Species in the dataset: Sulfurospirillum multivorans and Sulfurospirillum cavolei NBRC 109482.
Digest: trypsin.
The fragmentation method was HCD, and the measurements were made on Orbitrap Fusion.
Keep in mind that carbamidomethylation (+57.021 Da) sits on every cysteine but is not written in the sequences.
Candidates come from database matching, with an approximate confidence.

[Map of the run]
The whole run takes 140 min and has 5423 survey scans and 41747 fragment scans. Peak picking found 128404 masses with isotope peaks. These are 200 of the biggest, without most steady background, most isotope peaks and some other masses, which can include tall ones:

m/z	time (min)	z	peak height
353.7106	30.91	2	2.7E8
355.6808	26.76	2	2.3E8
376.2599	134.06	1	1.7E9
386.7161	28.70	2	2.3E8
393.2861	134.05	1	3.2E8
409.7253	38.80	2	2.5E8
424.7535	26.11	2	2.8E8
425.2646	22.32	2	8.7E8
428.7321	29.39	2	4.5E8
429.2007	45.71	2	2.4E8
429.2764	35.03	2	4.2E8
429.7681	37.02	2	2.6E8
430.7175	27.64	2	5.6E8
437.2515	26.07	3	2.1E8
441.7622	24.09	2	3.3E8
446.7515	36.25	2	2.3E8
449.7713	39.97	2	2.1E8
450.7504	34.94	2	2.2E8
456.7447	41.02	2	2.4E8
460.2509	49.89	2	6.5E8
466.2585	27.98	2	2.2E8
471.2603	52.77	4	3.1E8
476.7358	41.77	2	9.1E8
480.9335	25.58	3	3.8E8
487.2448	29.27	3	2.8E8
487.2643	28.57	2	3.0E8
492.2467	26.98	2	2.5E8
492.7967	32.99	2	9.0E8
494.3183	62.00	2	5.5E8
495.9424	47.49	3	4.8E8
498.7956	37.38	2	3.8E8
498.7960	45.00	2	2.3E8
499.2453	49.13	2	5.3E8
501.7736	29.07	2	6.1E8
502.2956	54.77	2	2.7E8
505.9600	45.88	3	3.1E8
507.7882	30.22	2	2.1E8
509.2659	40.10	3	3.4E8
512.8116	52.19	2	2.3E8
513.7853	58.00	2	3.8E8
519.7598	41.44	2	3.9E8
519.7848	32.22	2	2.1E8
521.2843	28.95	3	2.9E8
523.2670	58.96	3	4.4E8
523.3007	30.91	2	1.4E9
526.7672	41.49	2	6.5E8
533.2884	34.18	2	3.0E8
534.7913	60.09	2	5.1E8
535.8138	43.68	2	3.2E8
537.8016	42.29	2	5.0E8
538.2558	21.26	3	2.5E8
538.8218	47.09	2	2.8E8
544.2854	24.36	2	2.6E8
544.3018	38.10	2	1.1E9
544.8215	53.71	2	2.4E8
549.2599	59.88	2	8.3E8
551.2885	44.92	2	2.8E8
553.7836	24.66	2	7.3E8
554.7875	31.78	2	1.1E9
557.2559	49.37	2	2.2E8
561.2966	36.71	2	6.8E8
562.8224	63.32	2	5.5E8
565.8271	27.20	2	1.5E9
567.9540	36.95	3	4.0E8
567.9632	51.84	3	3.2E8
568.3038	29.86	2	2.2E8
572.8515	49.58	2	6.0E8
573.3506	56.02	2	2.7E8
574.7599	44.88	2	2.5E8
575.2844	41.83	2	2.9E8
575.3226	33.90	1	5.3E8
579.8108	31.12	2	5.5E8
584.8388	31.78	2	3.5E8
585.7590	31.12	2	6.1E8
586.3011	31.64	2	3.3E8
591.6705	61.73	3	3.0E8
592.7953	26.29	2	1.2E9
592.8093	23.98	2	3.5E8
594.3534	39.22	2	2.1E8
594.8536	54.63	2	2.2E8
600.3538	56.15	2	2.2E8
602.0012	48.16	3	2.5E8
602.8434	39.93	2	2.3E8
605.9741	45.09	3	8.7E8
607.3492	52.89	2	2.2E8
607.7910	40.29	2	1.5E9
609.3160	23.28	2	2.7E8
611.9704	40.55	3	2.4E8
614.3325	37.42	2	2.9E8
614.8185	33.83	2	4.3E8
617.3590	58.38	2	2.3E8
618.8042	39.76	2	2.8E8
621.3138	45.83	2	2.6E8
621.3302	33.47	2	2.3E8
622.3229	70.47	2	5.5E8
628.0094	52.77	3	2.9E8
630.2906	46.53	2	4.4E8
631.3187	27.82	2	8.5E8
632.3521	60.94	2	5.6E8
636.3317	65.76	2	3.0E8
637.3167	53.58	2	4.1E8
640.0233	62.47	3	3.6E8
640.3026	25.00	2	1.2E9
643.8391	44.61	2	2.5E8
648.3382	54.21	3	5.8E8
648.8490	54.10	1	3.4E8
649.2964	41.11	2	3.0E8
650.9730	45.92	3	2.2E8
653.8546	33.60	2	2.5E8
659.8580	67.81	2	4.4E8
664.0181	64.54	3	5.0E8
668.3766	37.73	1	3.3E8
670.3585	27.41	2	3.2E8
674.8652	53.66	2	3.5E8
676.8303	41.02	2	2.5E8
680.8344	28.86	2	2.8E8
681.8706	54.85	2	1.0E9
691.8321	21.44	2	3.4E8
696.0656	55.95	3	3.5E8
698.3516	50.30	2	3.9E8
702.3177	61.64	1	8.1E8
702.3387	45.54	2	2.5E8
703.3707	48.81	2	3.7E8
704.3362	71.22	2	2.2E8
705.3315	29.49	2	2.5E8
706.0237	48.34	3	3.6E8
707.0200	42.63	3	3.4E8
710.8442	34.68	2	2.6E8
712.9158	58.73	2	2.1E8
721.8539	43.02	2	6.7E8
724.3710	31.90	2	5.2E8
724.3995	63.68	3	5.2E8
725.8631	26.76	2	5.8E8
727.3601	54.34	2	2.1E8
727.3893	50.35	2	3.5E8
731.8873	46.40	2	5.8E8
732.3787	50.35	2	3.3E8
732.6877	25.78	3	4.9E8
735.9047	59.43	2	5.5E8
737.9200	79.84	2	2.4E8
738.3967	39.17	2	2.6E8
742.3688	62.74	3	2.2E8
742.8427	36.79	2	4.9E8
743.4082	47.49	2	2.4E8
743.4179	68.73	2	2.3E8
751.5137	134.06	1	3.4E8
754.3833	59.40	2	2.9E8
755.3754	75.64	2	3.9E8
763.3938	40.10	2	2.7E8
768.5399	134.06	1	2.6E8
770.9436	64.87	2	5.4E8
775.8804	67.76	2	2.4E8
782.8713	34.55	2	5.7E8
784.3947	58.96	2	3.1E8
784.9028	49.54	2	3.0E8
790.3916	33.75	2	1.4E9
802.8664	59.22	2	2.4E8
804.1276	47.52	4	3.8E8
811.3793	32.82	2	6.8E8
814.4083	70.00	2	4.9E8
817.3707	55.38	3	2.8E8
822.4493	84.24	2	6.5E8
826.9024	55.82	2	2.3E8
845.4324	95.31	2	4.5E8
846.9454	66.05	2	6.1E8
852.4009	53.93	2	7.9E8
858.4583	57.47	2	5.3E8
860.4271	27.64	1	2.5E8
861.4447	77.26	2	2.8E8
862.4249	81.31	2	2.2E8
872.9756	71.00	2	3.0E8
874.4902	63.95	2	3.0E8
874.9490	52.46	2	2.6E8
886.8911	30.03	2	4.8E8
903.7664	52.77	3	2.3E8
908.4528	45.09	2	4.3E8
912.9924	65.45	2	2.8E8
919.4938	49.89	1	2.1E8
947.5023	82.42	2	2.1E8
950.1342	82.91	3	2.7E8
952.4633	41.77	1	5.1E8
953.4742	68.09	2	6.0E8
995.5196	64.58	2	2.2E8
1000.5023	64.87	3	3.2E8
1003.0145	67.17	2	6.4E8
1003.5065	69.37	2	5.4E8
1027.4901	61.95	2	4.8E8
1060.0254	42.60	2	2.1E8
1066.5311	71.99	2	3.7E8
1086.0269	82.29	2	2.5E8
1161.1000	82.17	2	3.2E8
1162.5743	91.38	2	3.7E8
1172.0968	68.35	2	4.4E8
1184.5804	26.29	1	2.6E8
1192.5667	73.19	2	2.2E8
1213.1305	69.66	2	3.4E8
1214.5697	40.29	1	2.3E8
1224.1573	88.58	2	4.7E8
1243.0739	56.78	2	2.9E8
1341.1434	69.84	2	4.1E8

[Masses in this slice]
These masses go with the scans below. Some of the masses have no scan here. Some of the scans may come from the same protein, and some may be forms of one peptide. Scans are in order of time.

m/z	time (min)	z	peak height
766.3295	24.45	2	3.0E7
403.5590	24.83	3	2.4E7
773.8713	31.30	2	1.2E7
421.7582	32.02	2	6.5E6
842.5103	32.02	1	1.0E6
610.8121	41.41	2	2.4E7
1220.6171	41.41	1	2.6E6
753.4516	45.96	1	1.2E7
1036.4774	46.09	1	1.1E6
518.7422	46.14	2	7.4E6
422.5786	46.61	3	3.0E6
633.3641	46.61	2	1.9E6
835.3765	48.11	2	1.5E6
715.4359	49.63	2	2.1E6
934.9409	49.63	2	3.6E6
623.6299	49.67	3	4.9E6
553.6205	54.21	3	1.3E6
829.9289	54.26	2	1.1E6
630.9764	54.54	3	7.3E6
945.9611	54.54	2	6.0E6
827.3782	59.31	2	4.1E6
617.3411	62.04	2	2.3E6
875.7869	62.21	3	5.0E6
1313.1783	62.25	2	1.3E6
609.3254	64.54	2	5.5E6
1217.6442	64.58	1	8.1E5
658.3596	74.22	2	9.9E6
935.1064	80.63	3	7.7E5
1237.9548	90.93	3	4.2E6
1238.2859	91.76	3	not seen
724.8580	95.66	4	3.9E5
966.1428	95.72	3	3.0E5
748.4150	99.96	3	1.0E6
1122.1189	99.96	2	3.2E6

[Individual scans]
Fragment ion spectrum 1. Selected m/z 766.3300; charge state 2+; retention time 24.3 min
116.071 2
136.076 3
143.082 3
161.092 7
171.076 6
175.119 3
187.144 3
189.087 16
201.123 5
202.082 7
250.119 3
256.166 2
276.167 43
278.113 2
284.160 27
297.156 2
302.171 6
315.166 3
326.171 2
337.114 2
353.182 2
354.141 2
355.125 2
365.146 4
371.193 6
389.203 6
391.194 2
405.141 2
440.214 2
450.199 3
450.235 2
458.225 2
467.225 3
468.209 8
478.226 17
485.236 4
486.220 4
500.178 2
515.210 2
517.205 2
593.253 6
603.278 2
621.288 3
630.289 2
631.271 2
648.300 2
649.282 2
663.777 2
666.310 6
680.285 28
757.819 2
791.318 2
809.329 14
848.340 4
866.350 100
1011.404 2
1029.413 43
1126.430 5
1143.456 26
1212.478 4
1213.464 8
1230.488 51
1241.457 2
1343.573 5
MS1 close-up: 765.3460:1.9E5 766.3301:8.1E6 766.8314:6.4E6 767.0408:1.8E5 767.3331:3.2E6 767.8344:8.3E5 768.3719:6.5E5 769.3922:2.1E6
Fragment ions:
175.119 y1 +R
276.167 y2 +T
391.194 y3 +D
478.226 y4 +S
593.253 y5 +D
680.285 y6 +S
809.329 y7 +E
866.350 y8 +G
1029.413 y9 +Y
515.210 y9²⁺
1143.456 y10 +N
1230.488 y11 +S
1343.573 y12 +I
189.087 b2 +ST
302.171 b3 +I
389.203 b4 +S
666.310 b6 +NY
791.318 y7-H2O
848.340 y8-H2O
1011.404 y9-H2O
1126.430 y10-NH3
1212.478 y11-H2O
1213.464 y11-NH3
663.777 y12-NH3²⁺
171.076 b2-H2O
284.160 b3-H2O
371.193 b4-H2O
485.236 b5-H2O
486.220 b5-NH3
648.300 b6-H2O
649.282 b6-NH3
161.092 a2
757.819 precursor-NH3²⁺
201.123 IS internal
202.082 SN internal
250.119 NY-CO internal
278.113 NY internal
297.156 ISN-H2O internal
315.166 ISN internal
365.146 SNY internal
136.076 Y immonium
Proposed peptide: STISNYGESDSDTR, probability 99%

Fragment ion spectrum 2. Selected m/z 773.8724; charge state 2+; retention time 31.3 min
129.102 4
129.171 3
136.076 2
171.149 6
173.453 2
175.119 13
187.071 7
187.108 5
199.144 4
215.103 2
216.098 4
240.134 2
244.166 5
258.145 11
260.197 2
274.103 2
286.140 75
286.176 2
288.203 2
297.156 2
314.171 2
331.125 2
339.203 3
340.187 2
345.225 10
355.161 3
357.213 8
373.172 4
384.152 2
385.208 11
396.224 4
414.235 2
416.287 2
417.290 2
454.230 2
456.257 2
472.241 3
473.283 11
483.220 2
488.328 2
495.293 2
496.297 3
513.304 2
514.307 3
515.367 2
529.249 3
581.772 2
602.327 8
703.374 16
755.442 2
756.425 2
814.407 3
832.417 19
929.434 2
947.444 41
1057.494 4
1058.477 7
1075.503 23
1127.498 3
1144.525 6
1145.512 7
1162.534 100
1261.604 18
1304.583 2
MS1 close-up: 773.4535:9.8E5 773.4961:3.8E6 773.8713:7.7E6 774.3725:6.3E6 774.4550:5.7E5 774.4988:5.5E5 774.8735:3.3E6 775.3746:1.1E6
Fragment ions:
175.119 y1 +R
288.203 y2 +I
345.225 y3 +G
473.283 y4 +Q
602.327 y5 +E
703.374 y6 +T
832.417 y7 +E
947.444 y8 +D
1075.503 y9 +Q
1162.534 y10 +S
581.772 y10²⁺
1261.604 y11 +V
187.071 b2 +AD
286.140 b3 +V
385.208 b4 +V
472.241 b5 +S
456.257 y4-NH3
814.407 y7-H2O
929.434 y8-H2O
1057.494 y9-H2O
1058.477 y9-NH3
529.249 y9-H2O²⁺
1144.525 y10-H2O
1145.512 y10-NH3
454.230 b5-H2O
258.145 a3
357.213 a4
171.149 VV-CO internal
187.108 VS internal
199.144 VV internal
215.103 DV internal
216.098 SQ internal
286.176 VVS internal
314.171 DVV internal
331.125 SQD internal
414.235 VVSQ internal
Proposed peptide: ADVVSQDETEQGIR, probability 99%

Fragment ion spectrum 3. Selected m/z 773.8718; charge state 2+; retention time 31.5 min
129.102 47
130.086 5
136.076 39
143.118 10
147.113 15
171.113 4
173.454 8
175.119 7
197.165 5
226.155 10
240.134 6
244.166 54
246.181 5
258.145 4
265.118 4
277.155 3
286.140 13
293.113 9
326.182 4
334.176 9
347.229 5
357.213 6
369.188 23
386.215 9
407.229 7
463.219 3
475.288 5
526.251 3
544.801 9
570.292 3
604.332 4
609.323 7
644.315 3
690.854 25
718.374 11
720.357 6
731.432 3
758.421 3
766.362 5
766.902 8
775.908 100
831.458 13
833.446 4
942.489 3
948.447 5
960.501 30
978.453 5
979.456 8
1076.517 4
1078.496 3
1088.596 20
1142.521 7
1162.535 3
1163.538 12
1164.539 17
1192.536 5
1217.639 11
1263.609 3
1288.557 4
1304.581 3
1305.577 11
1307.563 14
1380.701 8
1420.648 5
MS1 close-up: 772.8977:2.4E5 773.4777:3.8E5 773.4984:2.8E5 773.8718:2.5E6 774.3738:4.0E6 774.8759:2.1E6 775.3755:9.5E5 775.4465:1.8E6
Same precursor as scan 2 and at about the same time. The peaks in common include scan 2's b3, y1 and y10.
Fragment ions:
175.119 y1 +R
1162.535 y10
286.140 b3 +ADV
258.145 a3
Proposed peptide: ADVVSQDETEQGIR, probability 60%

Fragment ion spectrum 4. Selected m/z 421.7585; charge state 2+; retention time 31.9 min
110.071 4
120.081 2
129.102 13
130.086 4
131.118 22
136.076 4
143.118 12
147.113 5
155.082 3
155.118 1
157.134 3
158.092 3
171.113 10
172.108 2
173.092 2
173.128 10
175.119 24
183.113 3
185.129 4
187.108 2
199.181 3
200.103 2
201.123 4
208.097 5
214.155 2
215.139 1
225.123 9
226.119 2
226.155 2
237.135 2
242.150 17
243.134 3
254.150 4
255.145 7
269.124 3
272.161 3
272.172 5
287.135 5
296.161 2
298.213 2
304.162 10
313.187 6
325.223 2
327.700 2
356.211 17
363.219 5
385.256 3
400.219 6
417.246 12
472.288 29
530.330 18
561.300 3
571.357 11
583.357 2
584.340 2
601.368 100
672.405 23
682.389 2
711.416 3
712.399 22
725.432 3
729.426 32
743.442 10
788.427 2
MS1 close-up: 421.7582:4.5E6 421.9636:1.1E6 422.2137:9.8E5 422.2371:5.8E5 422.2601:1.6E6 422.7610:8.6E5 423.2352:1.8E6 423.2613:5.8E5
Fragment ions:
175.119 y1 +R
304.162 y2 +E
417.246 y3 +L
530.330 y4 +L
601.368 y5 +A
729.426 y6 +Q
242.150 b2 +IQ
313.187 b3 +A
158.092 y1-NH3
287.135 y2-NH3
400.219 y3-NH3
583.357 y5-H2O
584.340 y5-NH3
711.416 y6-H2O
712.399 y6-NH3
356.211 y6-H2O²⁺
225.123 b2-NH3
296.161 b3-NH3
214.155 a2
157.134 AL-CO internal
172.108 QA-CO internal
185.129 AL internal
200.103 QA internal
215.139 LE-CO internal
243.134 LE internal
298.213 ALL internal
Proposed peptide: IQALLER, probability 99%

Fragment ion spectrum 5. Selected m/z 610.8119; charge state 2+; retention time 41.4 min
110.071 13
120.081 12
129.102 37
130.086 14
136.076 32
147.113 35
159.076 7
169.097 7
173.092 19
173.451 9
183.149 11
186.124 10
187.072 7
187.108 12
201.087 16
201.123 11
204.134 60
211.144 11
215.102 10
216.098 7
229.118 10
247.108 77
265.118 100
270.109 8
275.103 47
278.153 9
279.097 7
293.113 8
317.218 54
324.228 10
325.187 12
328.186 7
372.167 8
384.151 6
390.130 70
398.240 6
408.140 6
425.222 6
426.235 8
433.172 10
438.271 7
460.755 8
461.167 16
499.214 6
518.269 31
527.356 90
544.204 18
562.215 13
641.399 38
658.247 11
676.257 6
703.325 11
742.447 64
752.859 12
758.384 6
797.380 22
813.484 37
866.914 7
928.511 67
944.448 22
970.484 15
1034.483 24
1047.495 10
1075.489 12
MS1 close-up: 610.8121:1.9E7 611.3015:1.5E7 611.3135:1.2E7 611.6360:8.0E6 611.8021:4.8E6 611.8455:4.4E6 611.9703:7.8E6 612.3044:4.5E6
Fragment ions:
147.113 y1 +K
204.134 y2 +G
317.218 y3 +L
527.356 y5 +PI
641.399 y6 +N
742.447 y7 +T
813.484 y8 +A
928.511 y9 +D
293.113 b2 +EY
408.140 b3 +D
129.102 y1-H2O
130.086 y1-NH3
186.124 y2-H2O
187.108 y2-NH3
398.240 y8-H2O²⁺
275.103 b2-H2O
390.130 b3-H2O
461.167 b4-H2O
562.215 b5-H2O
676.257 b6-H2O
265.118 a2
173.092 AT internal
183.149 PI-CO internal
211.144 PI internal
216.098 TN internal
279.097 YD internal
324.228 PIL internal
325.187 NPI internal
426.235 TNPI internal
438.271 NPIL internal
136.076 Y immonium
Proposed peptide: EYDATNPILGK, probability 99%
Probably mixed in: ADDRLPEFMK, 2+, precursor 611.30. Ions: b2 187.072, y2 278.153, y3 425.222, b7 797.380, b8 944.448, b9 1075.489

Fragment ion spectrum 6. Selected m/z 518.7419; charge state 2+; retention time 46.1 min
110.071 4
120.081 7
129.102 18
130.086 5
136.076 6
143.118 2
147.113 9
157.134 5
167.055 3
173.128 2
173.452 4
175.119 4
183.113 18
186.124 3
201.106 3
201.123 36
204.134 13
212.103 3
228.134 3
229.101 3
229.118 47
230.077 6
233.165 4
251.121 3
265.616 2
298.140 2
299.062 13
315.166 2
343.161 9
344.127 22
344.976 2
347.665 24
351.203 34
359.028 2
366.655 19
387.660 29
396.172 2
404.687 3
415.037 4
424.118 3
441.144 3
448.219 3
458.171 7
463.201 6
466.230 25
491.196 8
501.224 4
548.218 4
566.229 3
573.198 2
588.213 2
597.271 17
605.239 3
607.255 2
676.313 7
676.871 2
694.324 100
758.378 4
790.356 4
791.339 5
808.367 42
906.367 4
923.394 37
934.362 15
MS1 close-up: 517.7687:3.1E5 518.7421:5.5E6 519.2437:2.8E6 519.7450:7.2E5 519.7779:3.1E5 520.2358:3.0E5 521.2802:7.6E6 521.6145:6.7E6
Fragment ions:
147.113 y1 +K
204.134 y2 +G
351.203 y3 +F
466.230 y4 +D
597.271 y5 +M
694.324 y6 +P
347.665 y6²⁺
808.367 y7 +N
404.687 y7²⁺
923.394 y8 +D
229.118 b2 +LD
343.161 b3 +N
129.102 y1-H2O
130.086 y1-NH3
186.124 y2-H2O
448.219 y4-H2O
676.313 y6-H2O
790.356 y7-H2O
791.339 y7-NH3
396.172 y7-NH3²⁺
906.367 y8-NH3
201.123 a2
315.166 a3
201.106 PM-CO internal
212.103 NP internal
229.101 PM internal
230.077 DN internal
344.127 PMD internal
458.171 DNPM internal
491.196 PMDF internal
548.218 PMDFG internal
120.081 F immonium
Proposed peptide: LDNPMDFGK, probability 99%

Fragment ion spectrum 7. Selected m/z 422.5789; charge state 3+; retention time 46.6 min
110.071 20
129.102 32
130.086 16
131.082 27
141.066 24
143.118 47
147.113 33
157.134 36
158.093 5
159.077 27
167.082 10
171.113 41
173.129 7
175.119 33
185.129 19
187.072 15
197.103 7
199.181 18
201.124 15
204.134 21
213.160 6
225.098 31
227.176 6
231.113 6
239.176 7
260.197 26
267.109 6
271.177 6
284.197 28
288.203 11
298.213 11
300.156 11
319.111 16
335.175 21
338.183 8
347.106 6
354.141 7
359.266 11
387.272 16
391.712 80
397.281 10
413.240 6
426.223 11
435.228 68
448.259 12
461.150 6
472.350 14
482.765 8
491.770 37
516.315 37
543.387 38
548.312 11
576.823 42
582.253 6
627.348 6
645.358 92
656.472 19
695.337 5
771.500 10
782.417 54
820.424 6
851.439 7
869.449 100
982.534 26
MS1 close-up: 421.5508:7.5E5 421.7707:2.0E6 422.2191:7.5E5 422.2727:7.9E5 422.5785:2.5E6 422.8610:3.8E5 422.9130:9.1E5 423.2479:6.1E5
Fragment ions:
175.119 y1 +R
288.203 y2 +L
387.272 y3 +V
516.315 y4 +E
645.358 y5 +E
782.417 y6 +H
391.712 y6²⁺
869.449 y7 +S
435.228 y7²⁺
982.534 y8 +L
491.770 y8²⁺
548.312 y9²⁺ +L
576.823 y10²⁺ +G
171.113 b2 +LG
284.197 b3 +L
397.281 b4 +L
158.093 y1-NH3
271.177 y2-NH3
627.348 y5-H2O
851.439 y7-H2O
426.223 y7-H2O²⁺
482.765 y8-H2O²⁺
143.118 a2
173.129 LS-CO internal
197.103 SH-CO internal
199.181 LL-CO internal
201.124 LS internal
213.160 VL internal
225.098 SH internal
227.176 LL internal
267.109 HE internal
338.183 LSH internal
354.141 SHE internal
110.071 H immonium
Proposed peptide: LGLLSHEEVLR, probability 99%

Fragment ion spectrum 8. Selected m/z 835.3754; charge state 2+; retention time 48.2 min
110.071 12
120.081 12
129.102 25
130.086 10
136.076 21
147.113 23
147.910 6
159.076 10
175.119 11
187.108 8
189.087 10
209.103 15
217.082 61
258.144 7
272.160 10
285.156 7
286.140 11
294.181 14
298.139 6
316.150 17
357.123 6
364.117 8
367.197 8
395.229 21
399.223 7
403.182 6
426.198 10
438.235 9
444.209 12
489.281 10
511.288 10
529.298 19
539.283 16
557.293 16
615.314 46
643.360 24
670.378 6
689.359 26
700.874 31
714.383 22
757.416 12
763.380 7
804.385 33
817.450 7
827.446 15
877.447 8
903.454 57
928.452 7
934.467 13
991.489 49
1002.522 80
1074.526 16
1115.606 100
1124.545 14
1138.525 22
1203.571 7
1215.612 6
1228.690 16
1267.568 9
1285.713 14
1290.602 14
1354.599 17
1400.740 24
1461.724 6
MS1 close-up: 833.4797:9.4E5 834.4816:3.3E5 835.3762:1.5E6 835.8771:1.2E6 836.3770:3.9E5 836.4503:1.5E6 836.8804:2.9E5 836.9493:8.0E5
Fragment ions:
147.113 y1 +K
294.181 y2 +F
395.229 y3 +T
615.314 y5 +GY
714.383 y6 +V
877.447 y7 +Y
934.467 y8 +G
991.489 y9 +G
1138.525 y10 +M(+15.99)
1267.568 y11 +E
1354.599 y12 +S
217.082 b2 +TD
316.150 b3 +V
403.182 b4 +S
129.102 y1-H2O
130.086 y1-NH3
1074.526 y10-CH4SO
1203.571 y11-CH4SO
1290.602 y12-CH4SO
298.139 b3-H2O
189.087 a2
364.117 SEM(+15.99) internal
120.081 F immonium
136.076 Y immonium
Proposed peptide: TDVSEM(+15.99)GGYVGYTFK, probability 99%

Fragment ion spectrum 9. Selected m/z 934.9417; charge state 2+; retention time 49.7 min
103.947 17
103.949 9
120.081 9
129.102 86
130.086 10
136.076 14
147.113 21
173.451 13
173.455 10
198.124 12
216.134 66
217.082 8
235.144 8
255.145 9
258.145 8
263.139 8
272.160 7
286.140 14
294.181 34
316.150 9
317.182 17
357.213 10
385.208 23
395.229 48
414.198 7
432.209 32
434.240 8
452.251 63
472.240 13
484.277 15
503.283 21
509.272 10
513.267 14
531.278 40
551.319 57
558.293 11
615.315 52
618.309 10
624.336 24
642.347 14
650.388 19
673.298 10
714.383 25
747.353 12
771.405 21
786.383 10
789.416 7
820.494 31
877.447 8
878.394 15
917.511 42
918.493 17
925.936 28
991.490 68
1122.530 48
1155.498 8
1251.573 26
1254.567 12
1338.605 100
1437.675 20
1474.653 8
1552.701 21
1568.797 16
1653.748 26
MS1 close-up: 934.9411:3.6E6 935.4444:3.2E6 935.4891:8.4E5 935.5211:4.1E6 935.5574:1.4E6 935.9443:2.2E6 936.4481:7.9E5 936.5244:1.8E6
Against scan 8, this peptide measures about 199.13 Da heavier. Shared peaks include scan 8's y1, y2, y3, y5, y6, y7 and y9.
Fragment ions:
147.113 y1 +K
294.181 y2 +F
395.229 y3 +T
558.293 y4 +Y
615.315 y5 +G
714.383 y6 +V
877.447 y7 +Y
991.490 y9 +GG
1122.530 y10 +M
1251.573 y11 +E
1338.605 y12 +S
1437.675 y13 +V
1552.701 y14 +D
1653.748 y15 +T
216.134 b2 +SK
317.182 b3 +T
432.209 b4 +D
531.278 b5 +V
618.309 b6 +S
747.353 b7 +E
878.394 b8 +M
1155.498 b11 +GGY
1254.567 b12 +V
1474.653 b14 +GY
129.102 y1-H2O
130.086 y1-NH3
198.124 b2-H2O
414.198 b4-H2O
513.267 b5-H2O
503.283 a5
925.936 precursor-H2O²⁺
217.082 TD internal
235.144 YV-CO internal
263.139 YV internal
316.150 TDV internal
120.081 F immonium
136.076 Y immonium
Proposed peptide: SKTDVSEMGGYVGYTFK, probability 99%

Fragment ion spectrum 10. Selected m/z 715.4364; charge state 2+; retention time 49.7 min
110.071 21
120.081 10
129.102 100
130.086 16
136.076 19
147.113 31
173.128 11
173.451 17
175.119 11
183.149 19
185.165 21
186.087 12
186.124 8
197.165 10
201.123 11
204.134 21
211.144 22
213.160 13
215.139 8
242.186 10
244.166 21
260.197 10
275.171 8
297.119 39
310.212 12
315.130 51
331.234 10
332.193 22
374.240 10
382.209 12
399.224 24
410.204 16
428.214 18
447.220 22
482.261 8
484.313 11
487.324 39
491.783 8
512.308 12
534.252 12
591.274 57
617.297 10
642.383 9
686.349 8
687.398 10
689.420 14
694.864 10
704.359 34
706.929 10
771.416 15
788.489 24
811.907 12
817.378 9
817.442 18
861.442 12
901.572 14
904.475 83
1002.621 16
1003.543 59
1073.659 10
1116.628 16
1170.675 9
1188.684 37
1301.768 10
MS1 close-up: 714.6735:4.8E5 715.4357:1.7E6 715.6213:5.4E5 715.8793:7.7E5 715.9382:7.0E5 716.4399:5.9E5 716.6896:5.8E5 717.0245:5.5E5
Fragment ions:
147.113 y1 +K
260.197 y2 +L
331.234 y3 +A
689.420 y7
788.489 y8 +V
901.572 y9 +I
1002.621 y10 +T
1073.659 y11 +A
1188.684 y12 +D
1301.768 y13 +I
242.186 b2 +KI
642.383 b6
1170.675 b12
129.102 y1-H2O
130.086 y1-NH3
491.783 b10-H2O²⁺
706.929 precursor-NH3²⁺
Proposed peptide: KIDATIVSATVALK, probability 99%

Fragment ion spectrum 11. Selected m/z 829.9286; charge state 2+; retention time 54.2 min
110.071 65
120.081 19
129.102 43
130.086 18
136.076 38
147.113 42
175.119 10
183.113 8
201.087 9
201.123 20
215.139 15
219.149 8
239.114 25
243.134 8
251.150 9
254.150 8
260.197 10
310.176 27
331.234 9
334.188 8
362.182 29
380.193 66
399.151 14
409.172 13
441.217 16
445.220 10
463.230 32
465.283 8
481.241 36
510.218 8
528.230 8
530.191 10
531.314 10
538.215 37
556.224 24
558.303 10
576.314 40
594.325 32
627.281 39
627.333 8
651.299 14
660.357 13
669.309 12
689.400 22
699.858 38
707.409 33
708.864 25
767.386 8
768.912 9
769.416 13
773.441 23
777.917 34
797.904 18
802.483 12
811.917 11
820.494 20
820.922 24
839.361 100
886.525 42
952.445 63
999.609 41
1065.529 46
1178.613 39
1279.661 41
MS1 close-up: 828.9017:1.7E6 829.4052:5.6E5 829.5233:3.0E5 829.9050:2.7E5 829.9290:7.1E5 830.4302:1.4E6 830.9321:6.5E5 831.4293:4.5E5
Fragment ions:
147.113 y1 +K
310.176 y2 +Y
441.217 y3 +M
627.281 y5 +GE
839.361 y7 +PD
952.445 y8 +L
1065.529 y9 +I
1178.613 y10 +L
1279.661 y11 +T
708.864 y12²⁺ +H
243.134 b2 +EL
380.193 b3 +H
481.241 b4 +T
594.325 b5 +L
707.409 b6 +I
820.494 b7 +L
129.102 y1-H2O
130.086 y1-NH3
699.858 y12-H2O²⁺
362.182 b3-H2O
463.230 b4-H2O
576.314 b5-H2O
689.400 b6-H2O
802.483 b7-H2O
215.139 a2
820.922 precursor-H2O²⁺
239.114 HT internal
251.150 LH internal
399.151 PDGE internal
465.283 LHTL internal
530.191 PDGEM internal
110.071 H immonium
136.076 Y immonium
Proposed peptide: ELHTLILPDGEMYK, probability 99%

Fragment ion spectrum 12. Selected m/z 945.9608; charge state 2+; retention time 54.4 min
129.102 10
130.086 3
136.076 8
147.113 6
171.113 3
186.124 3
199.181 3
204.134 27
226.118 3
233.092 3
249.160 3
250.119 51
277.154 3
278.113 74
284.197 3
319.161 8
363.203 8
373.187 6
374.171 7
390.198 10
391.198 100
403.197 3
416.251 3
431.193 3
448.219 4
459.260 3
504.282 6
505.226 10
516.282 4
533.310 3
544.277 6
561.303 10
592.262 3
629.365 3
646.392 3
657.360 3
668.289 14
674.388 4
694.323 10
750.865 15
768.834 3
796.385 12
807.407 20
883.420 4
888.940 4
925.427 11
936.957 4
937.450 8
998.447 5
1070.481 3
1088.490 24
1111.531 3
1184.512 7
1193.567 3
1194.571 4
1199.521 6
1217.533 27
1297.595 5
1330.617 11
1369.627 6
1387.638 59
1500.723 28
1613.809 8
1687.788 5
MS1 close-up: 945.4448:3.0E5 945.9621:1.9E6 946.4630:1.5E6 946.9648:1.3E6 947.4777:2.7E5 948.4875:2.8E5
Fragment ions:
147.113 y1 +K
204.134 y2 +G
319.161 y3 +D
390.198 y4 +A
505.226 y5 +D
668.289 y6 +Y
796.385 y7 +K
925.427 y8 +E
1088.490 y9 +Y
1217.533 y10 +E
1330.617 y11 +L
1387.638 y12 +G
694.323 y12²⁺
1500.723 y13 +L
750.865 y13²⁺
1613.809 y14 +L
807.407 y14²⁺
888.940 y15²⁺ +Y
278.113 b2 +NY
391.198 b3 +L
504.282 b4 +L
561.303 b5 +G
674.388 b6 +L
1687.788 b14
129.102 y1-H2O
130.086 y1-NH3
186.124 y2-H2O
1070.481 y9-H2O
1199.521 y10-H2O
1369.627 y12-H2O
373.187 b3-H2O
374.171 b3-NH3
544.277 b5-NH3
657.360 b6-NH3
250.119 a2
363.203 a3
533.310 a5
646.392 a6
936.957 precursor-H2O²⁺
937.450 precursor-NH3²⁺
171.113 LG internal
249.160 YL-CO internal
277.154 YL internal
284.197 LLG internal
136.076 Y immonium
Proposed peptide: NYLLGLEYEKYDADGK, probability 99%

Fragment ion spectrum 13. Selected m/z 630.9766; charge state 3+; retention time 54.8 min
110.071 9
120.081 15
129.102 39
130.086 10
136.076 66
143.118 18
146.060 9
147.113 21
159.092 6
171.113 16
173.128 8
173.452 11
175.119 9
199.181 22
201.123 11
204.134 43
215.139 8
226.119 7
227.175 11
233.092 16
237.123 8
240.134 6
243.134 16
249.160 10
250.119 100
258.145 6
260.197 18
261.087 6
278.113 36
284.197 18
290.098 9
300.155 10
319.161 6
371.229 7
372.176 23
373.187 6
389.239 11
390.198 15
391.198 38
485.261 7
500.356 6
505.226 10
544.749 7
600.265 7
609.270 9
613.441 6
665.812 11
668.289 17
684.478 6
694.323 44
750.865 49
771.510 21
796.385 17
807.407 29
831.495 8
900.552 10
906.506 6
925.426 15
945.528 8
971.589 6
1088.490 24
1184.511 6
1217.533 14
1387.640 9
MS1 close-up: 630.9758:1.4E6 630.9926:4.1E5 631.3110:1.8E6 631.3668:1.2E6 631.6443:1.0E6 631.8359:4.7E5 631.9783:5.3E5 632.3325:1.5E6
Same neutral mass as scan 12, in a different charge state and at about the same time. The peaks in common include scan 12's y7, y8, y9, y10, y12, y12²⁺, y13²⁺ and y14²⁺.
Fragment ions:
147.113 y1 +K
204.134 y2 +G
319.161 y3 +D
390.198 y4 +A
505.226 y5 +D
668.289 y6 +Y
796.385 y7 +K
925.426 y8 +E
1088.490 y9 +Y
544.749 y9²⁺
1217.533 y10 +E
609.270 y10²⁺
665.812 y11²⁺ +L
1387.640 y12 +G
694.323 y12²⁺
750.865 y13²⁺ +L
807.407 y14²⁺ +L
278.113 b2 +NY
391.198 b3 +L
129.102 y1-H2O
130.086 y1-NH3
600.265 y10-H2O²⁺
261.087 b2-NH3
373.187 b3-H2O
250.119 a2
143.118 LG-CO internal
171.113 LG internal
199.181 LL-CO internal
215.139 LE-CO internal
227.175 LL internal
240.134 EK-H2O internal
243.134 LE internal
258.145 EK internal
284.197 LLG internal
300.155 GLE internal
136.076 Y immonium
Proposed peptide: NYLLGLEYEKYDADGK, probability 99%

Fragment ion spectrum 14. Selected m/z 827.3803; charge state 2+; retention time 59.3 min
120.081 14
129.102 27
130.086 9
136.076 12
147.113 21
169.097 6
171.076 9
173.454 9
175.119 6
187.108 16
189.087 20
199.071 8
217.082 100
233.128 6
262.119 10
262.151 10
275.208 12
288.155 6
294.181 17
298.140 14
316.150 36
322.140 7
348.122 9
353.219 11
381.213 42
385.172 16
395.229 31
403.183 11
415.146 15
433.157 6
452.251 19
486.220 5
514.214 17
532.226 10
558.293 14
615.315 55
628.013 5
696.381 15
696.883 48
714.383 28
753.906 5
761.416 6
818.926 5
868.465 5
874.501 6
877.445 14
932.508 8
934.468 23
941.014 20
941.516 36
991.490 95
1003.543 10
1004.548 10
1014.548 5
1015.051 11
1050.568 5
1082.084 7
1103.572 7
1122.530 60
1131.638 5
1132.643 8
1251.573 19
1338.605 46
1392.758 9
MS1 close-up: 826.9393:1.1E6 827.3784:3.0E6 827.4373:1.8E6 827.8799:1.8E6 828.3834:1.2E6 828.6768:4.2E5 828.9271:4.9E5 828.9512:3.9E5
Compared with scan 8, this peptide measures about 15.99 Da lighter. The peaks in common include that scan's y1, y2, y3, y5, y6, y7, y8 and y9. Moved by the same mass: scan 8's y10 to 1122.530, y11 to 1251.573, y12 to 1338.605.
Fragment ions:
147.113 y1 +K
294.181 y2 +F
395.229 y3 +T
558.293 y4 +Y
615.315 y5 +G
714.383 y6 +V
877.445 y7 +Y
934.468 y8 +G
991.490 y9 +G
1122.530 y10 +M
1251.573 y11 +E
1338.605 y12 +S
217.082 b2 +TD
316.150 b3 +V
403.183 b4 +S
532.226 b5 +E
129.102 y1-H2O
130.086 y1-NH3
199.071 b2-H2O
298.140 b3-H2O
385.172 b4-H2O
514.214 b5-H2O
189.087 a2
288.155 a3
169.097 VS-H2O internal
187.108 VS internal
322.140 GYT internal
348.122 SEM internal
120.081 F immonium
136.076 Y immonium
Proposed peptide: TDVSEMGGYVGYTFK, probability 99%
Probably mixed in: FNPYKELKELESR, 2+, precursor 826.94. Ions: y1 175.119, b2 262.119, y2 262.151, y6 761.416, y7 874.501, y8 1003.543, y9 1131.638

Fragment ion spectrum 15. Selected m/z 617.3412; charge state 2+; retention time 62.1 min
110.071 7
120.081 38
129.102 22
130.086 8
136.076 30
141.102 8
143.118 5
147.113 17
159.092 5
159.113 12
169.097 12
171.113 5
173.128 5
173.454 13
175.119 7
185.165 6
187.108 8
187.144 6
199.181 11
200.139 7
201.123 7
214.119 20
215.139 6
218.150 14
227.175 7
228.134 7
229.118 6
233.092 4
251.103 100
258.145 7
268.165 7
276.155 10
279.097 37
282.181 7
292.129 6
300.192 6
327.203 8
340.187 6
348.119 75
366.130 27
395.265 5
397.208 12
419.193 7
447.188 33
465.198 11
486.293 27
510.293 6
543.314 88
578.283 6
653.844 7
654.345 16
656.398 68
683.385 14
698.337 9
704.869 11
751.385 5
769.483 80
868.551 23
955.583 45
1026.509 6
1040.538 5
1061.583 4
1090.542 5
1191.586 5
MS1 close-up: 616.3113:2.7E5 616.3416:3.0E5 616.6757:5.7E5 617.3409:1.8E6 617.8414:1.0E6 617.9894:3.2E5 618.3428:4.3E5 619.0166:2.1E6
Fragment ions:
147.113 y1 +K
276.155 y2 +E
486.293 y4 +PL
543.314 y5 +G
656.398 y6 +I
769.483 y7 +I
868.551 y8 +V
955.583 y9 +S
279.097 b2 +DY
366.130 b3 +S
465.198 b4 +V
578.283 b5 +I
129.102 y1-H2O
130.086 y1-NH3
258.145 y2-H2O
348.119 b3-H2O
447.188 b4-H2O
251.103 a2
143.118 IG-CO internal
159.113 SV-CO internal
169.097 SV-H2O internal
171.113 IG internal
187.108 SV internal
199.181 II-CO internal
227.175 II internal
268.165 IGP internal
282.181 SVI-H2O internal
300.192 SVI internal
340.187 PLE internal
397.208 GPLE internal
136.076 Y immonium
Proposed peptide: DYSVIIGPLEK, probability 99%

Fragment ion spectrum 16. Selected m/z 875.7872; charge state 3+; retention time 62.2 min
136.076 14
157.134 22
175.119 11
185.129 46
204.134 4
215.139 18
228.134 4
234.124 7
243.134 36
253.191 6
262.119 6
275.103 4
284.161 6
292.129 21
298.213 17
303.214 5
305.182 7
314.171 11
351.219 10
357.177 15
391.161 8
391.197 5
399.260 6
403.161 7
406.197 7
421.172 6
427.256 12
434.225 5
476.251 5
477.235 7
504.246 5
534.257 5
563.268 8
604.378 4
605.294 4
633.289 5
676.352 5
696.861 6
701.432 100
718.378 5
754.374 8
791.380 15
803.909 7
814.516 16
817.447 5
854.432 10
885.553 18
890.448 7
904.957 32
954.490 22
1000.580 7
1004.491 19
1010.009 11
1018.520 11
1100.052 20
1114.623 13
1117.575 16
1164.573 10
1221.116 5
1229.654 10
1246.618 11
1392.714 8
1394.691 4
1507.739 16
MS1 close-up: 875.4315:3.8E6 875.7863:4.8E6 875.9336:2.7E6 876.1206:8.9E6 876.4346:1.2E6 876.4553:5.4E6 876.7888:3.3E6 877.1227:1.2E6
Fragment ions:
175.119 y1 +R
303.214 y2 +K
604.378 y5 +STL
701.432 y6 +P
351.219 y6²⁺
814.516 y7 +L
885.553 y8 +A
1000.580 y9 +D
1114.623 y10 +N
1229.654 y11 +D
1392.714 y12 +Y
696.861 y12²⁺
1507.739 y13 +D
754.374 y13²⁺
803.909 y14²⁺ +V
854.432 y15²⁺ +T
904.957 y16²⁺ +T
954.490 y17²⁺ +V
1018.520 y18²⁺ +Q
1100.052 y19²⁺ +Y
1164.573 y20²⁺ +E
1221.116 y21²⁺ +L
185.129 b2 +LA
298.213 b3 +L
427.256 b4 +E
718.378 b6 +YQ
817.447 b7 +V
1010.009 y18-NH3²⁺
157.134 a2
399.260 a4
215.139 TL internal
228.134 QV internal
243.134 LE internal
292.129 YQ internal
314.171 ALE internal
391.197 YQV internal
403.161 EYQ-H2O internal
406.197 LEY internal
421.172 EYQ internal
477.235 ALEY internal
534.257 LEYQ internal
136.076 Y immonium
Proposed peptide: LALEYQVTTVDYDNDALPSTLKR, probability 99%

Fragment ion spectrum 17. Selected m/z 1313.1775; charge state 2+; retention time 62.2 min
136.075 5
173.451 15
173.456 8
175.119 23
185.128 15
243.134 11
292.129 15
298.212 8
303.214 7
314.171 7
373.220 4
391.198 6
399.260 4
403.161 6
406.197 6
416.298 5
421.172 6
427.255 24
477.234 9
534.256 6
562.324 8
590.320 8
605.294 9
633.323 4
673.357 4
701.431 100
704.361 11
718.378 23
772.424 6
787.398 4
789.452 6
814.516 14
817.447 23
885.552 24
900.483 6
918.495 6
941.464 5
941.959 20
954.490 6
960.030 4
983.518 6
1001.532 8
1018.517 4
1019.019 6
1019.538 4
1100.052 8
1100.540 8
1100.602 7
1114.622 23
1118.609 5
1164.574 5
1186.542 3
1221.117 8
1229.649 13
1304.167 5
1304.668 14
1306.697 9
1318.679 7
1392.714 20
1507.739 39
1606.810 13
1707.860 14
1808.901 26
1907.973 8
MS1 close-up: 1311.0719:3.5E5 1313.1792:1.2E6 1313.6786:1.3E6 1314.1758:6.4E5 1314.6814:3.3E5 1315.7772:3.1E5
Same neutral mass as scan 16, in a different charge state and at about the same time. Recurring here: scan 16's y11, y12, y13, y17²⁺, y18²⁺, y19²⁺, y20²⁺ and y21²⁺.
Fragment ions:
175.119 y1 +R
303.214 y2 +K
416.298 y3 +L
701.431 y6 +PST
814.516 y7 +L
885.552 y8 +A
1114.622 y10 +ND
1229.649 y11 +D
1392.714 y12 +Y
1507.739 y13 +D
1606.810 y14 +V
1707.860 y15 +T
1808.901 y16 +T
1907.973 y17 +V
954.490 y17²⁺
1018.517 y18²⁺ +Q
1100.052 y19²⁺ +Y
1164.574 y20²⁺ +E
1221.117 y21²⁺ +L
185.128 b2 +LA
298.212 b3 +L
427.255 b4 +E
590.320 b5 +Y
718.378 b6 +Q
817.447 b7 +V
918.495 b8 +T
1019.538 b9 +T
1118.609 b10 +V
900.483 b8-H2O
1001.532 b9-H2O
1100.602 b10-H2O
399.260 a4
562.324 a5
789.452 a7
1304.167 precursor-H2O²⁺
1304.668 precursor-NH3²⁺
243.134 LE internal
292.129 YQ internal
314.171 ALE internal
391.198 YQV internal
403.161 EYQ-H2O internal
406.197 LEY internal
421.172 EYQ internal
477.234 ALEY internal
534.256 LEYQ internal
136.075 Y immonium
1019.019 y18²⁺ iso1
Proposed peptide: LALEYQVTTVDYDNDALPSTLKR, probability 99%

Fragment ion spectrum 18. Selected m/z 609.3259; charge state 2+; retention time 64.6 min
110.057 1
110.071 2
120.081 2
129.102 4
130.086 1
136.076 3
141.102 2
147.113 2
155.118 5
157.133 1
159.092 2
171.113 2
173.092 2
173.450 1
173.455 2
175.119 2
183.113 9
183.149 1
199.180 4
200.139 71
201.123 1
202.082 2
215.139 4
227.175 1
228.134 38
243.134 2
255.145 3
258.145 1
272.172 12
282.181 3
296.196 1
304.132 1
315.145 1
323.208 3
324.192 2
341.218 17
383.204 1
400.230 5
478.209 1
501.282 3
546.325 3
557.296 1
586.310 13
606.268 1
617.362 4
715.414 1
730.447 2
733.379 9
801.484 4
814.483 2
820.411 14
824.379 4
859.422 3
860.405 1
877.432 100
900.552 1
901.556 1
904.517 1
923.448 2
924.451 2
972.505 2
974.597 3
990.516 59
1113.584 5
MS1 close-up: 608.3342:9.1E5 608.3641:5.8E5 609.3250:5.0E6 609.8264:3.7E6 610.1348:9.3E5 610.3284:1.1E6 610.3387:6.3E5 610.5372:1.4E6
Fragment ions:
175.119 y1 +R
272.172 y2 +P
400.230 y3 +Q
586.310 y4 +W
733.379 y5 +F
820.411 y6 +S
877.432 y7 +G
990.516 y8 +I
228.134 b2 +NL
341.218 b3 +I
255.145 y2-NH3
383.204 y3-NH3
859.422 y7-H2O
860.405 y7-NH3
972.505 y8-H2O
323.208 b3-H2O
324.192 b3-NH3
200.139 a2
171.113 IG internal
199.180 LI-CO internal
227.175 LI internal
258.145 IGS internal
315.145 WQ internal
478.209 GSFW internal
120.081 F immonium
159.092 W immonium
Proposed peptide: NLIGSFWQPR, probability 99%
Probably mixed in: TPVAPDENVVALASAQLK, 3+, precursor 608.34. Ions: y1 147.113, y5 546.325, y6 617.362, y7 730.447, y8 801.484, b8 824.379, y9 900.552, b9 923.448

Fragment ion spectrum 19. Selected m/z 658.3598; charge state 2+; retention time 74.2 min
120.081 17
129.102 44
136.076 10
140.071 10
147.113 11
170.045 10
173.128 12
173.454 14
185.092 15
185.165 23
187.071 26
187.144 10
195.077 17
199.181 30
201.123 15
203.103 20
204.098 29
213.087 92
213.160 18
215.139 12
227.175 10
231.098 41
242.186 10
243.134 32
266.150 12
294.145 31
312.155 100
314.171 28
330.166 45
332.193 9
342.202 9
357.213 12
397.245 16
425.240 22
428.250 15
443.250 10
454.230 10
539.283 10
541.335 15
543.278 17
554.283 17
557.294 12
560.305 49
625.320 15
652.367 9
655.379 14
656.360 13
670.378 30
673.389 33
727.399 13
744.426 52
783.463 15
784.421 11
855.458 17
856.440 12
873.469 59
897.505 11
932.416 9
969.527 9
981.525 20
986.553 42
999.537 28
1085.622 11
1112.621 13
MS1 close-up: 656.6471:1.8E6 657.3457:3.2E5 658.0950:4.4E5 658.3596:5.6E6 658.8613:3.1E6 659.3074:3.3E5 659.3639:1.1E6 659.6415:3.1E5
Fragment ions:
204.098 y2 +NA
560.305 y5 +KDL
673.389 y6 +L
744.426 y7 +A
873.469 y8 +E
986.553 y9 +L
1085.622 y10 +V
231.098 b2 +ET
330.166 b3 +V
443.250 b4 +L
999.537 b9
1112.621 b10 +L
187.071 y2-NH3
543.278 y5-NH3
655.379 y6-H2O
656.360 y6-NH3
727.399 y7-NH3
855.458 y8-H2O
856.440 y8-NH3
969.527 y9-NH3
213.087 b2-H2O
312.155 b3-H2O
425.240 b4-H2O
554.283 b5-H2O
625.320 b6-H2O
981.525 b9-H2O
203.103 a2
173.128 TV-CO internal
185.165 VL-CO internal
201.123 TV internal
213.160 VL internal
215.139 LE-CO internal
242.186 LK internal
243.134 LE internal
314.171 LEA internal
342.202 VLE internal
357.213 LKD internal
428.250 ALKD internal
Proposed peptide: ETVLEALKDLNA, probability 99%

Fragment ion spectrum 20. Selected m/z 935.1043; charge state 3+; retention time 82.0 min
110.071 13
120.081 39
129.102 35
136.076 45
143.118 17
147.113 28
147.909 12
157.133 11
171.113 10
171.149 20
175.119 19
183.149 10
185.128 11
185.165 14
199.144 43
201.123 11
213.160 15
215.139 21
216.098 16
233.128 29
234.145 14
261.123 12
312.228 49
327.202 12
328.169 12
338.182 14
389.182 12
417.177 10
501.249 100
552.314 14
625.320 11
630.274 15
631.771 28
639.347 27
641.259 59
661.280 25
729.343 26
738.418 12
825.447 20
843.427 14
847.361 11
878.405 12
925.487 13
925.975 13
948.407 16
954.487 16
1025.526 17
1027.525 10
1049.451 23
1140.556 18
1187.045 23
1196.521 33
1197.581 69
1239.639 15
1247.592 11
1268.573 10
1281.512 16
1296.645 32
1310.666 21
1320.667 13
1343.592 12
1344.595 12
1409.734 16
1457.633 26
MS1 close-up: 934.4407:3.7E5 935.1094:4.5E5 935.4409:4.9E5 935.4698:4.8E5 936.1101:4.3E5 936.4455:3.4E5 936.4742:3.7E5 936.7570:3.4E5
Fragment ions:
147.113 y1 +K
234.145 y2 +S
625.320 y5 +YLD
843.427 y7 +AF
1187.045 y20²⁺
1268.573 y21²⁺ +Y
878.405 y22³⁺ +P
171.113 b2 +GI
129.102 y1-H2O
143.118 a2
110.071 H immonium
120.081 F immonium
136.076 Y immonium
Proposed peptide: GIPYGAFNYTYHYDNAIAFYLDSK, probability 90%

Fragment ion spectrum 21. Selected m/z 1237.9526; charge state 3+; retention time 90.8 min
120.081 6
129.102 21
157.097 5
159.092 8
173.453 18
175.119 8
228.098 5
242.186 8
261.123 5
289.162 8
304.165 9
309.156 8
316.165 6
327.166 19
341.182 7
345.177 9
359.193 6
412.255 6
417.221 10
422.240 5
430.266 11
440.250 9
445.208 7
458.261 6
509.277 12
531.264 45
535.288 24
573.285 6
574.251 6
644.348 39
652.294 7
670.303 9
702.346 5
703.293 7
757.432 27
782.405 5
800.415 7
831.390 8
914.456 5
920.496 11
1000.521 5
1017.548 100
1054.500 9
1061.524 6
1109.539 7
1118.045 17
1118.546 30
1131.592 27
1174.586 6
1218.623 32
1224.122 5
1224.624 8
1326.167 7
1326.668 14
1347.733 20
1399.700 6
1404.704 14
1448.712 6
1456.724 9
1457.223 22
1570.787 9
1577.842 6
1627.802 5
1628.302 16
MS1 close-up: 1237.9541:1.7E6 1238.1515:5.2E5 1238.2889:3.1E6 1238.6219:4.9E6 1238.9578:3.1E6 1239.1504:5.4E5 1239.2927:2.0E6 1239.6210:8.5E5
Fragment ions:
175.119 y1 +R
289.162 y2 +N
417.221 y3 +Q
531.264 y4 +N
644.348 y5 +L
757.432 y6 +L
920.496 y7 +Y
1017.548 y8 +P
509.277 y8²⁺
1131.592 y9 +N
1218.623 y10 +S
1404.704 y11 +W
1118.045 y18²⁺
1174.586 y19²⁺ +I
1224.122 y20²⁺ +V
1326.167 y22²⁺ +GF
1399.700 y23²⁺ +F
1456.724 y24²⁺ +N
1627.802 y27²⁺ +DNL
157.097 b2 +VG
345.177 b4 +ST
458.261 b5 +I
573.285 b6 +D
800.415 b8 +NL
914.456 b9 +N
1061.524 b10 +F
1118.546 b11 +G
1000.521 y8-NH3
1109.539 y18-NH3²⁺
327.166 b4-H2O
440.250 b5-H2O
670.303 b7-NH3
782.405 b8-H2O
129.102 a2
430.266 a5
242.186 IK internal
261.123 PY internal
304.165 GFV internal
316.165 PFA internal
359.193 GSTI internal
445.208 PFAE internal
574.251 PFAEE internal
703.293 PFAEEE internal
120.081 F immonium
159.092 W immonium
1224.624 y20²⁺ iso1
1326.668 y22²⁺ iso1
1457.223 y24²⁺ iso1
1628.302 y27²⁺ iso1
Proposed peptide: VGSTIDNLNFGFVIKPFAEEEWSNPYLLNQNR, probability 99%

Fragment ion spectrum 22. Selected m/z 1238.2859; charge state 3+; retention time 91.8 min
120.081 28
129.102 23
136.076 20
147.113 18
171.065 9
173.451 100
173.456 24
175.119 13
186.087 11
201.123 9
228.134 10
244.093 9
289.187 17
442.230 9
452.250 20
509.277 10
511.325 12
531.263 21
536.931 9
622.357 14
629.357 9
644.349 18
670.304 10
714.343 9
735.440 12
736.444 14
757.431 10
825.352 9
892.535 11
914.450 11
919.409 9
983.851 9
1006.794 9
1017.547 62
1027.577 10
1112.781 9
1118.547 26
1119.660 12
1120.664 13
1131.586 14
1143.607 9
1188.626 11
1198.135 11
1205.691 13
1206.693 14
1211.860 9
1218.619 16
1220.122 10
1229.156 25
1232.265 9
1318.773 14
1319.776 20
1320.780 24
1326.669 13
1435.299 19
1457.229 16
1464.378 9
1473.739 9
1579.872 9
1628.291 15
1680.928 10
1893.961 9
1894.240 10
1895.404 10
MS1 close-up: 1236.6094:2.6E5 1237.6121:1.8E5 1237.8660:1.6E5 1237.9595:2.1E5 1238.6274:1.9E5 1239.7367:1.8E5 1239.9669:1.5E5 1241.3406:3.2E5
Fragment ions: none
Proposed peptide: unknown

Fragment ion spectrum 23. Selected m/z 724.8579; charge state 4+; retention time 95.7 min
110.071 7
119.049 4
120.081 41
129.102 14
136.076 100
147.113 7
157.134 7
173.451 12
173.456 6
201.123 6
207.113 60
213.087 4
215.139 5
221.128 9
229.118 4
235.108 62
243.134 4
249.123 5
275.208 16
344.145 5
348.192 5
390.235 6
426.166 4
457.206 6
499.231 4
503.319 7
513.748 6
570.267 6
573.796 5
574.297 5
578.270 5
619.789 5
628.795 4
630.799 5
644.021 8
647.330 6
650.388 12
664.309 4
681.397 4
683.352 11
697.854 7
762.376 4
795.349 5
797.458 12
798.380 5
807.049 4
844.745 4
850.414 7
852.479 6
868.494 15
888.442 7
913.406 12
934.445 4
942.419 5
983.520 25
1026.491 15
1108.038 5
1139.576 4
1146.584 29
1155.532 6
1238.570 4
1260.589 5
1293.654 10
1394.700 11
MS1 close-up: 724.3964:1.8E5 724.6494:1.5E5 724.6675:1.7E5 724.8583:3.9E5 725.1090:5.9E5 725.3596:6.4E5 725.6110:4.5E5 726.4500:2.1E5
Fragment ions:
147.113 y1 +K
275.208 y2 +K
390.235 y3 +D
503.319 y4 +L
650.388 y5 +F
797.458 y6 +F
868.494 y7 +A
983.520 y8 +D
1146.584 y9 +Y
573.796 y9²⁺
1293.654 y10 +F
647.330 y10²⁺
1394.700 y11 +T
697.854 y11²⁺
762.376 y12²⁺ +E
850.414 y21³⁺
235.108 b2 +YA
348.192 b3 +L
683.352 b6 +PTH
1260.589 b11
630.799 b11²⁺
129.102 y1-H2O
207.113 a2
201.123 ID-CO internal
215.139 LE-CO internal
221.128 TF-CO internal
229.118 ID internal
243.134 LE internal
249.123 TF internal
344.145 IDD internal
426.166 FYD internal
499.231 PTHY internal
570.267 PTHYA internal
110.071 H immonium
120.081 F immonium
136.076 Y immonium
574.297 y9²⁺ iso1
Proposed peptide: YALPTHYAIDDLETFYDAFFLDKK, probability 99%

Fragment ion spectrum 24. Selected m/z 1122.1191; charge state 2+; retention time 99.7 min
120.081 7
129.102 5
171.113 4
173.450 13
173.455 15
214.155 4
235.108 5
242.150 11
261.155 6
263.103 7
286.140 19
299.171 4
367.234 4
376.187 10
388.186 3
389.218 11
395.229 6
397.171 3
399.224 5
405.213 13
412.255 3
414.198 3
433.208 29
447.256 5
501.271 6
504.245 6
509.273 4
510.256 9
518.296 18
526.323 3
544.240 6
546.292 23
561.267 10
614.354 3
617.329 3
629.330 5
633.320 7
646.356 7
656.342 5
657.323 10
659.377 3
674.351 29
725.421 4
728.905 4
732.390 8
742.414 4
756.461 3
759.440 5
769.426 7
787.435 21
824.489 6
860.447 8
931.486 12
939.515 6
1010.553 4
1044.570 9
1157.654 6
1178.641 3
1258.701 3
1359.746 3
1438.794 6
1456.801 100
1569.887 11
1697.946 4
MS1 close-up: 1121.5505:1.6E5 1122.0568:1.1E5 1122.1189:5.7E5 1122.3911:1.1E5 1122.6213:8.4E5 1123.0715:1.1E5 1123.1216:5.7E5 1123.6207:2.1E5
Fragment ions:
261.155 y3 +GGK
447.256 y5 +SV
518.296 y6 +A
633.320 y7 +D
732.390 y8 +V
860.447 y9 +Q
931.486 y10 +A
1044.570 y11 +L
1157.654 y12 +L
1258.701 y13 +T
1359.746 y14 +T
1456.801 y15 +P
728.905 y15²⁺
1569.887 y16 +I
1697.946 y17 +Q
171.113 b2 +GI
286.140 b3 +D
433.208 b4 +F
546.292 b5 +I
674.351 b6 +Q
787.435 b7 +I
129.102 y1-H2O
501.271 y6-NH3
1438.794 y15-H2O
656.342 b6-H2O
657.323 b6-NH3
769.426 b7-H2O
405.213 a4
646.356 a6
759.440 a7
214.155 IQ-CO internal
235.108 DF-CO internal
242.150 IQ internal
263.103 DF internal
299.171 AQV internal
376.187 IDF internal
389.218 FIQ internal
412.255 LAQV internal
414.198 AQVD internal
504.245 DFIQ internal
526.323 PTTLL internal
120.081 F immonium
Proposed peptide: GIDFIQIPTTLLAQVDASVGGK, probability 99%

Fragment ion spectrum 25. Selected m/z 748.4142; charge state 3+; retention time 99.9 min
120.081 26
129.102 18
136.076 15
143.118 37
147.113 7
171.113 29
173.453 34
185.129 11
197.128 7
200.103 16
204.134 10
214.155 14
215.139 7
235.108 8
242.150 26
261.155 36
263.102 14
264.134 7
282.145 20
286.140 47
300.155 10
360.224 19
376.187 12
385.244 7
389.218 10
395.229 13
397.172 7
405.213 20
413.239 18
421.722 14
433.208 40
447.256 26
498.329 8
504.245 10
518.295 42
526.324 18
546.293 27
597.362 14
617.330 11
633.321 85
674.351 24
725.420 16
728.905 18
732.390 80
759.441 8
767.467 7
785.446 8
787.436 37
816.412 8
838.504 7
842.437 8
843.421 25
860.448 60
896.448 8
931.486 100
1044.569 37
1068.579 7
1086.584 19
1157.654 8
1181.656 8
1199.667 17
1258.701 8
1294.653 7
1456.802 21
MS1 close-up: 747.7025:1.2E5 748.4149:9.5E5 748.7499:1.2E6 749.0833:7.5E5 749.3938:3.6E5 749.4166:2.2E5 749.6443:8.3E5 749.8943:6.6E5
The same neutral mass as scan 24, at another charge and at about the same time. Recurring here: scan 24's y8, y9, y10, y11, y12, y13, y15 and y15²⁺.
Fragment ions:
147.113 y1 +K
204.134 y2 +G
261.155 y3 +G
360.224 y4 +V
447.256 y5 +S
518.295 y6 +A
633.321 y7 +D
732.390 y8 +V
860.448 y9 +Q
931.486 y10 +A
1044.569 y11 +L
1157.654 y12 +L
1258.701 y13 +T
1456.802 y15 +PT
728.905 y15²⁺
785.446 y16²⁺ +I
171.113 b2 +GI
286.140 b3 +D
433.208 b4 +F
546.293 b5 +I
674.351 b6 +Q
787.436 b7 +I
1086.584 b10 +PTT
1199.667 b11 +L
129.102 y1-H2O
842.437 y9-H2O
843.421 y9-NH3
421.722 y9-H2O²⁺
1068.579 b10-H2O
1181.656 b11-H2O
143.118 a2
405.213 a4
759.441 a7
185.129 LA internal
197.128 TL-H2O internal
200.103 AQ internal
214.155 IQ-CO internal
215.139 TL internal
235.108 DF-CO internal
242.150 IQ internal
263.102 DF internal
282.145 PTT-H2O internal
300.155 PTT internal
376.187 IDF internal
389.218 FIQ internal
413.239 IPTT internal
504.245 DFIQ internal
526.324 PTTLL internal
597.362 PTTLLA internal
120.081 F immonium
Proposed peptide: GIDFIQIPTTLLAQVDASVGGK, probability 99%

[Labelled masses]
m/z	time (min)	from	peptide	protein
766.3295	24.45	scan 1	STISNYGESDSDTR	Outer membrane protein (A0AA86AMV4)
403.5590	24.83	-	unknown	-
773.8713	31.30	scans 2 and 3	ADVVSQDETEQGIR	aroB
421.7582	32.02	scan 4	IQALLER	aroB
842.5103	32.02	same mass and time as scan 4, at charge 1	IQALLER	aroB
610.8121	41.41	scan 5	EYDATNPILGK	Outer membrane protein (A0AA86AMV4)
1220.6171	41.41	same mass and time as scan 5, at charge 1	EYDATNPILGK	Outer membrane protein (A0AA86AMV4)
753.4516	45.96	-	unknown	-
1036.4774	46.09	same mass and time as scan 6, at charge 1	LDNPMDFGK	Outer membrane protein (A0AA86AMV4)
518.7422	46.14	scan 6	LDNPMDFGK	Outer membrane protein (A0AA86AMV4)
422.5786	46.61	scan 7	LGLLSHEEVLR	aroB
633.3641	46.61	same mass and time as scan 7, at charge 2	LGLLSHEEVLR	aroB
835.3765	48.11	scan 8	TDVSEM(+15.99)GGYVGYTFK	Outer membrane protein (A0AA86AMV4)
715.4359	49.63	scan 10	KIDATIVSATVALK	Outer membrane protein (A0AA86AMV4)
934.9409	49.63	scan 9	SKTDVSEMGGYVGYTFK	Outer membrane protein (A0AA86AMV4)
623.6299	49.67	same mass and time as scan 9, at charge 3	SKTDVSEMGGYVGYTFK	Outer membrane protein (A0AA86AMV4)
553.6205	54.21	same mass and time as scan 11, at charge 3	ELHTLILPDGEMYK	aroB
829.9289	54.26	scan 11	ELHTLILPDGEMYK	aroB
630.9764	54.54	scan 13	NYLLGLEYEKYDADGK	Outer membrane protein (A0AA86AMV4)
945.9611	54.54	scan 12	NYLLGLEYEKYDADGK	Outer membrane protein (A0AA86AMV4)
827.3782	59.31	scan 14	TDVSEMGGYVGYTFK	Outer membrane protein (A0AA86AMV4)
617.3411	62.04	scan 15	DYSVIIGPLEK	aroB
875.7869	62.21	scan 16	LALEYQVTTVDYDNDALPSTLKR	Outer membrane protein (A0AA86AMV4)
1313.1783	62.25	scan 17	LALEYQVTTVDYDNDALPSTLKR	Outer membrane protein (A0AA86AMV4)
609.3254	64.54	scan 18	NLIGSFWQPR	aroB
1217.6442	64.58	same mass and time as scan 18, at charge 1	NLIGSFWQPR	aroB
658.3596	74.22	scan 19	ETVLEALKDLNA	aroB
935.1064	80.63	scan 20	GIPYGAFNYTYHYDNAIAFYLDSK	Outer membrane protein (A0AA86AMV4)
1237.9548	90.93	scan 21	VGSTIDNLNFGFVIKPFAEEEWSNPYLLNQNR	Outer membrane protein (A0AA86AMV4)
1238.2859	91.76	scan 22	unknown	-
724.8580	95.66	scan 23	YALPTHYAIDDLETFYDAFFLDKK	aroB
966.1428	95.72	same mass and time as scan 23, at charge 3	YALPTHYAIDDLETFYDAFFLDKK	aroB
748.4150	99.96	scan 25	GIDFIQIPTTLLAQVDASVGGK	aroB
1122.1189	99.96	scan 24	GIDFIQIPTTLLAQVDASVGGK	aroB

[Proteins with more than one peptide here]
- Scans 1, 5, 6, 8, 9, 10, 12, 13, 14, 16, 17, 20 and 21: 10 peptides of Outer membrane protein (SMUL_1271, A0AA86AMV4). These scans cover residues 44-81, 87-135, 141-163, 178-193 and 226-259 of its 294 residues.
- Scans 2, 4, 7, 11, 15, 18, 19, 23, 24 and 25: 9 peptides of 3-dehydroquinate synthase (aroB, A0AA86ANE4). These scans cover residues 14-24, 55-68, 113-134, 144-153, 215-228, 270-311 and 337-348 of its 348 residues. Scan 3 may belong here too.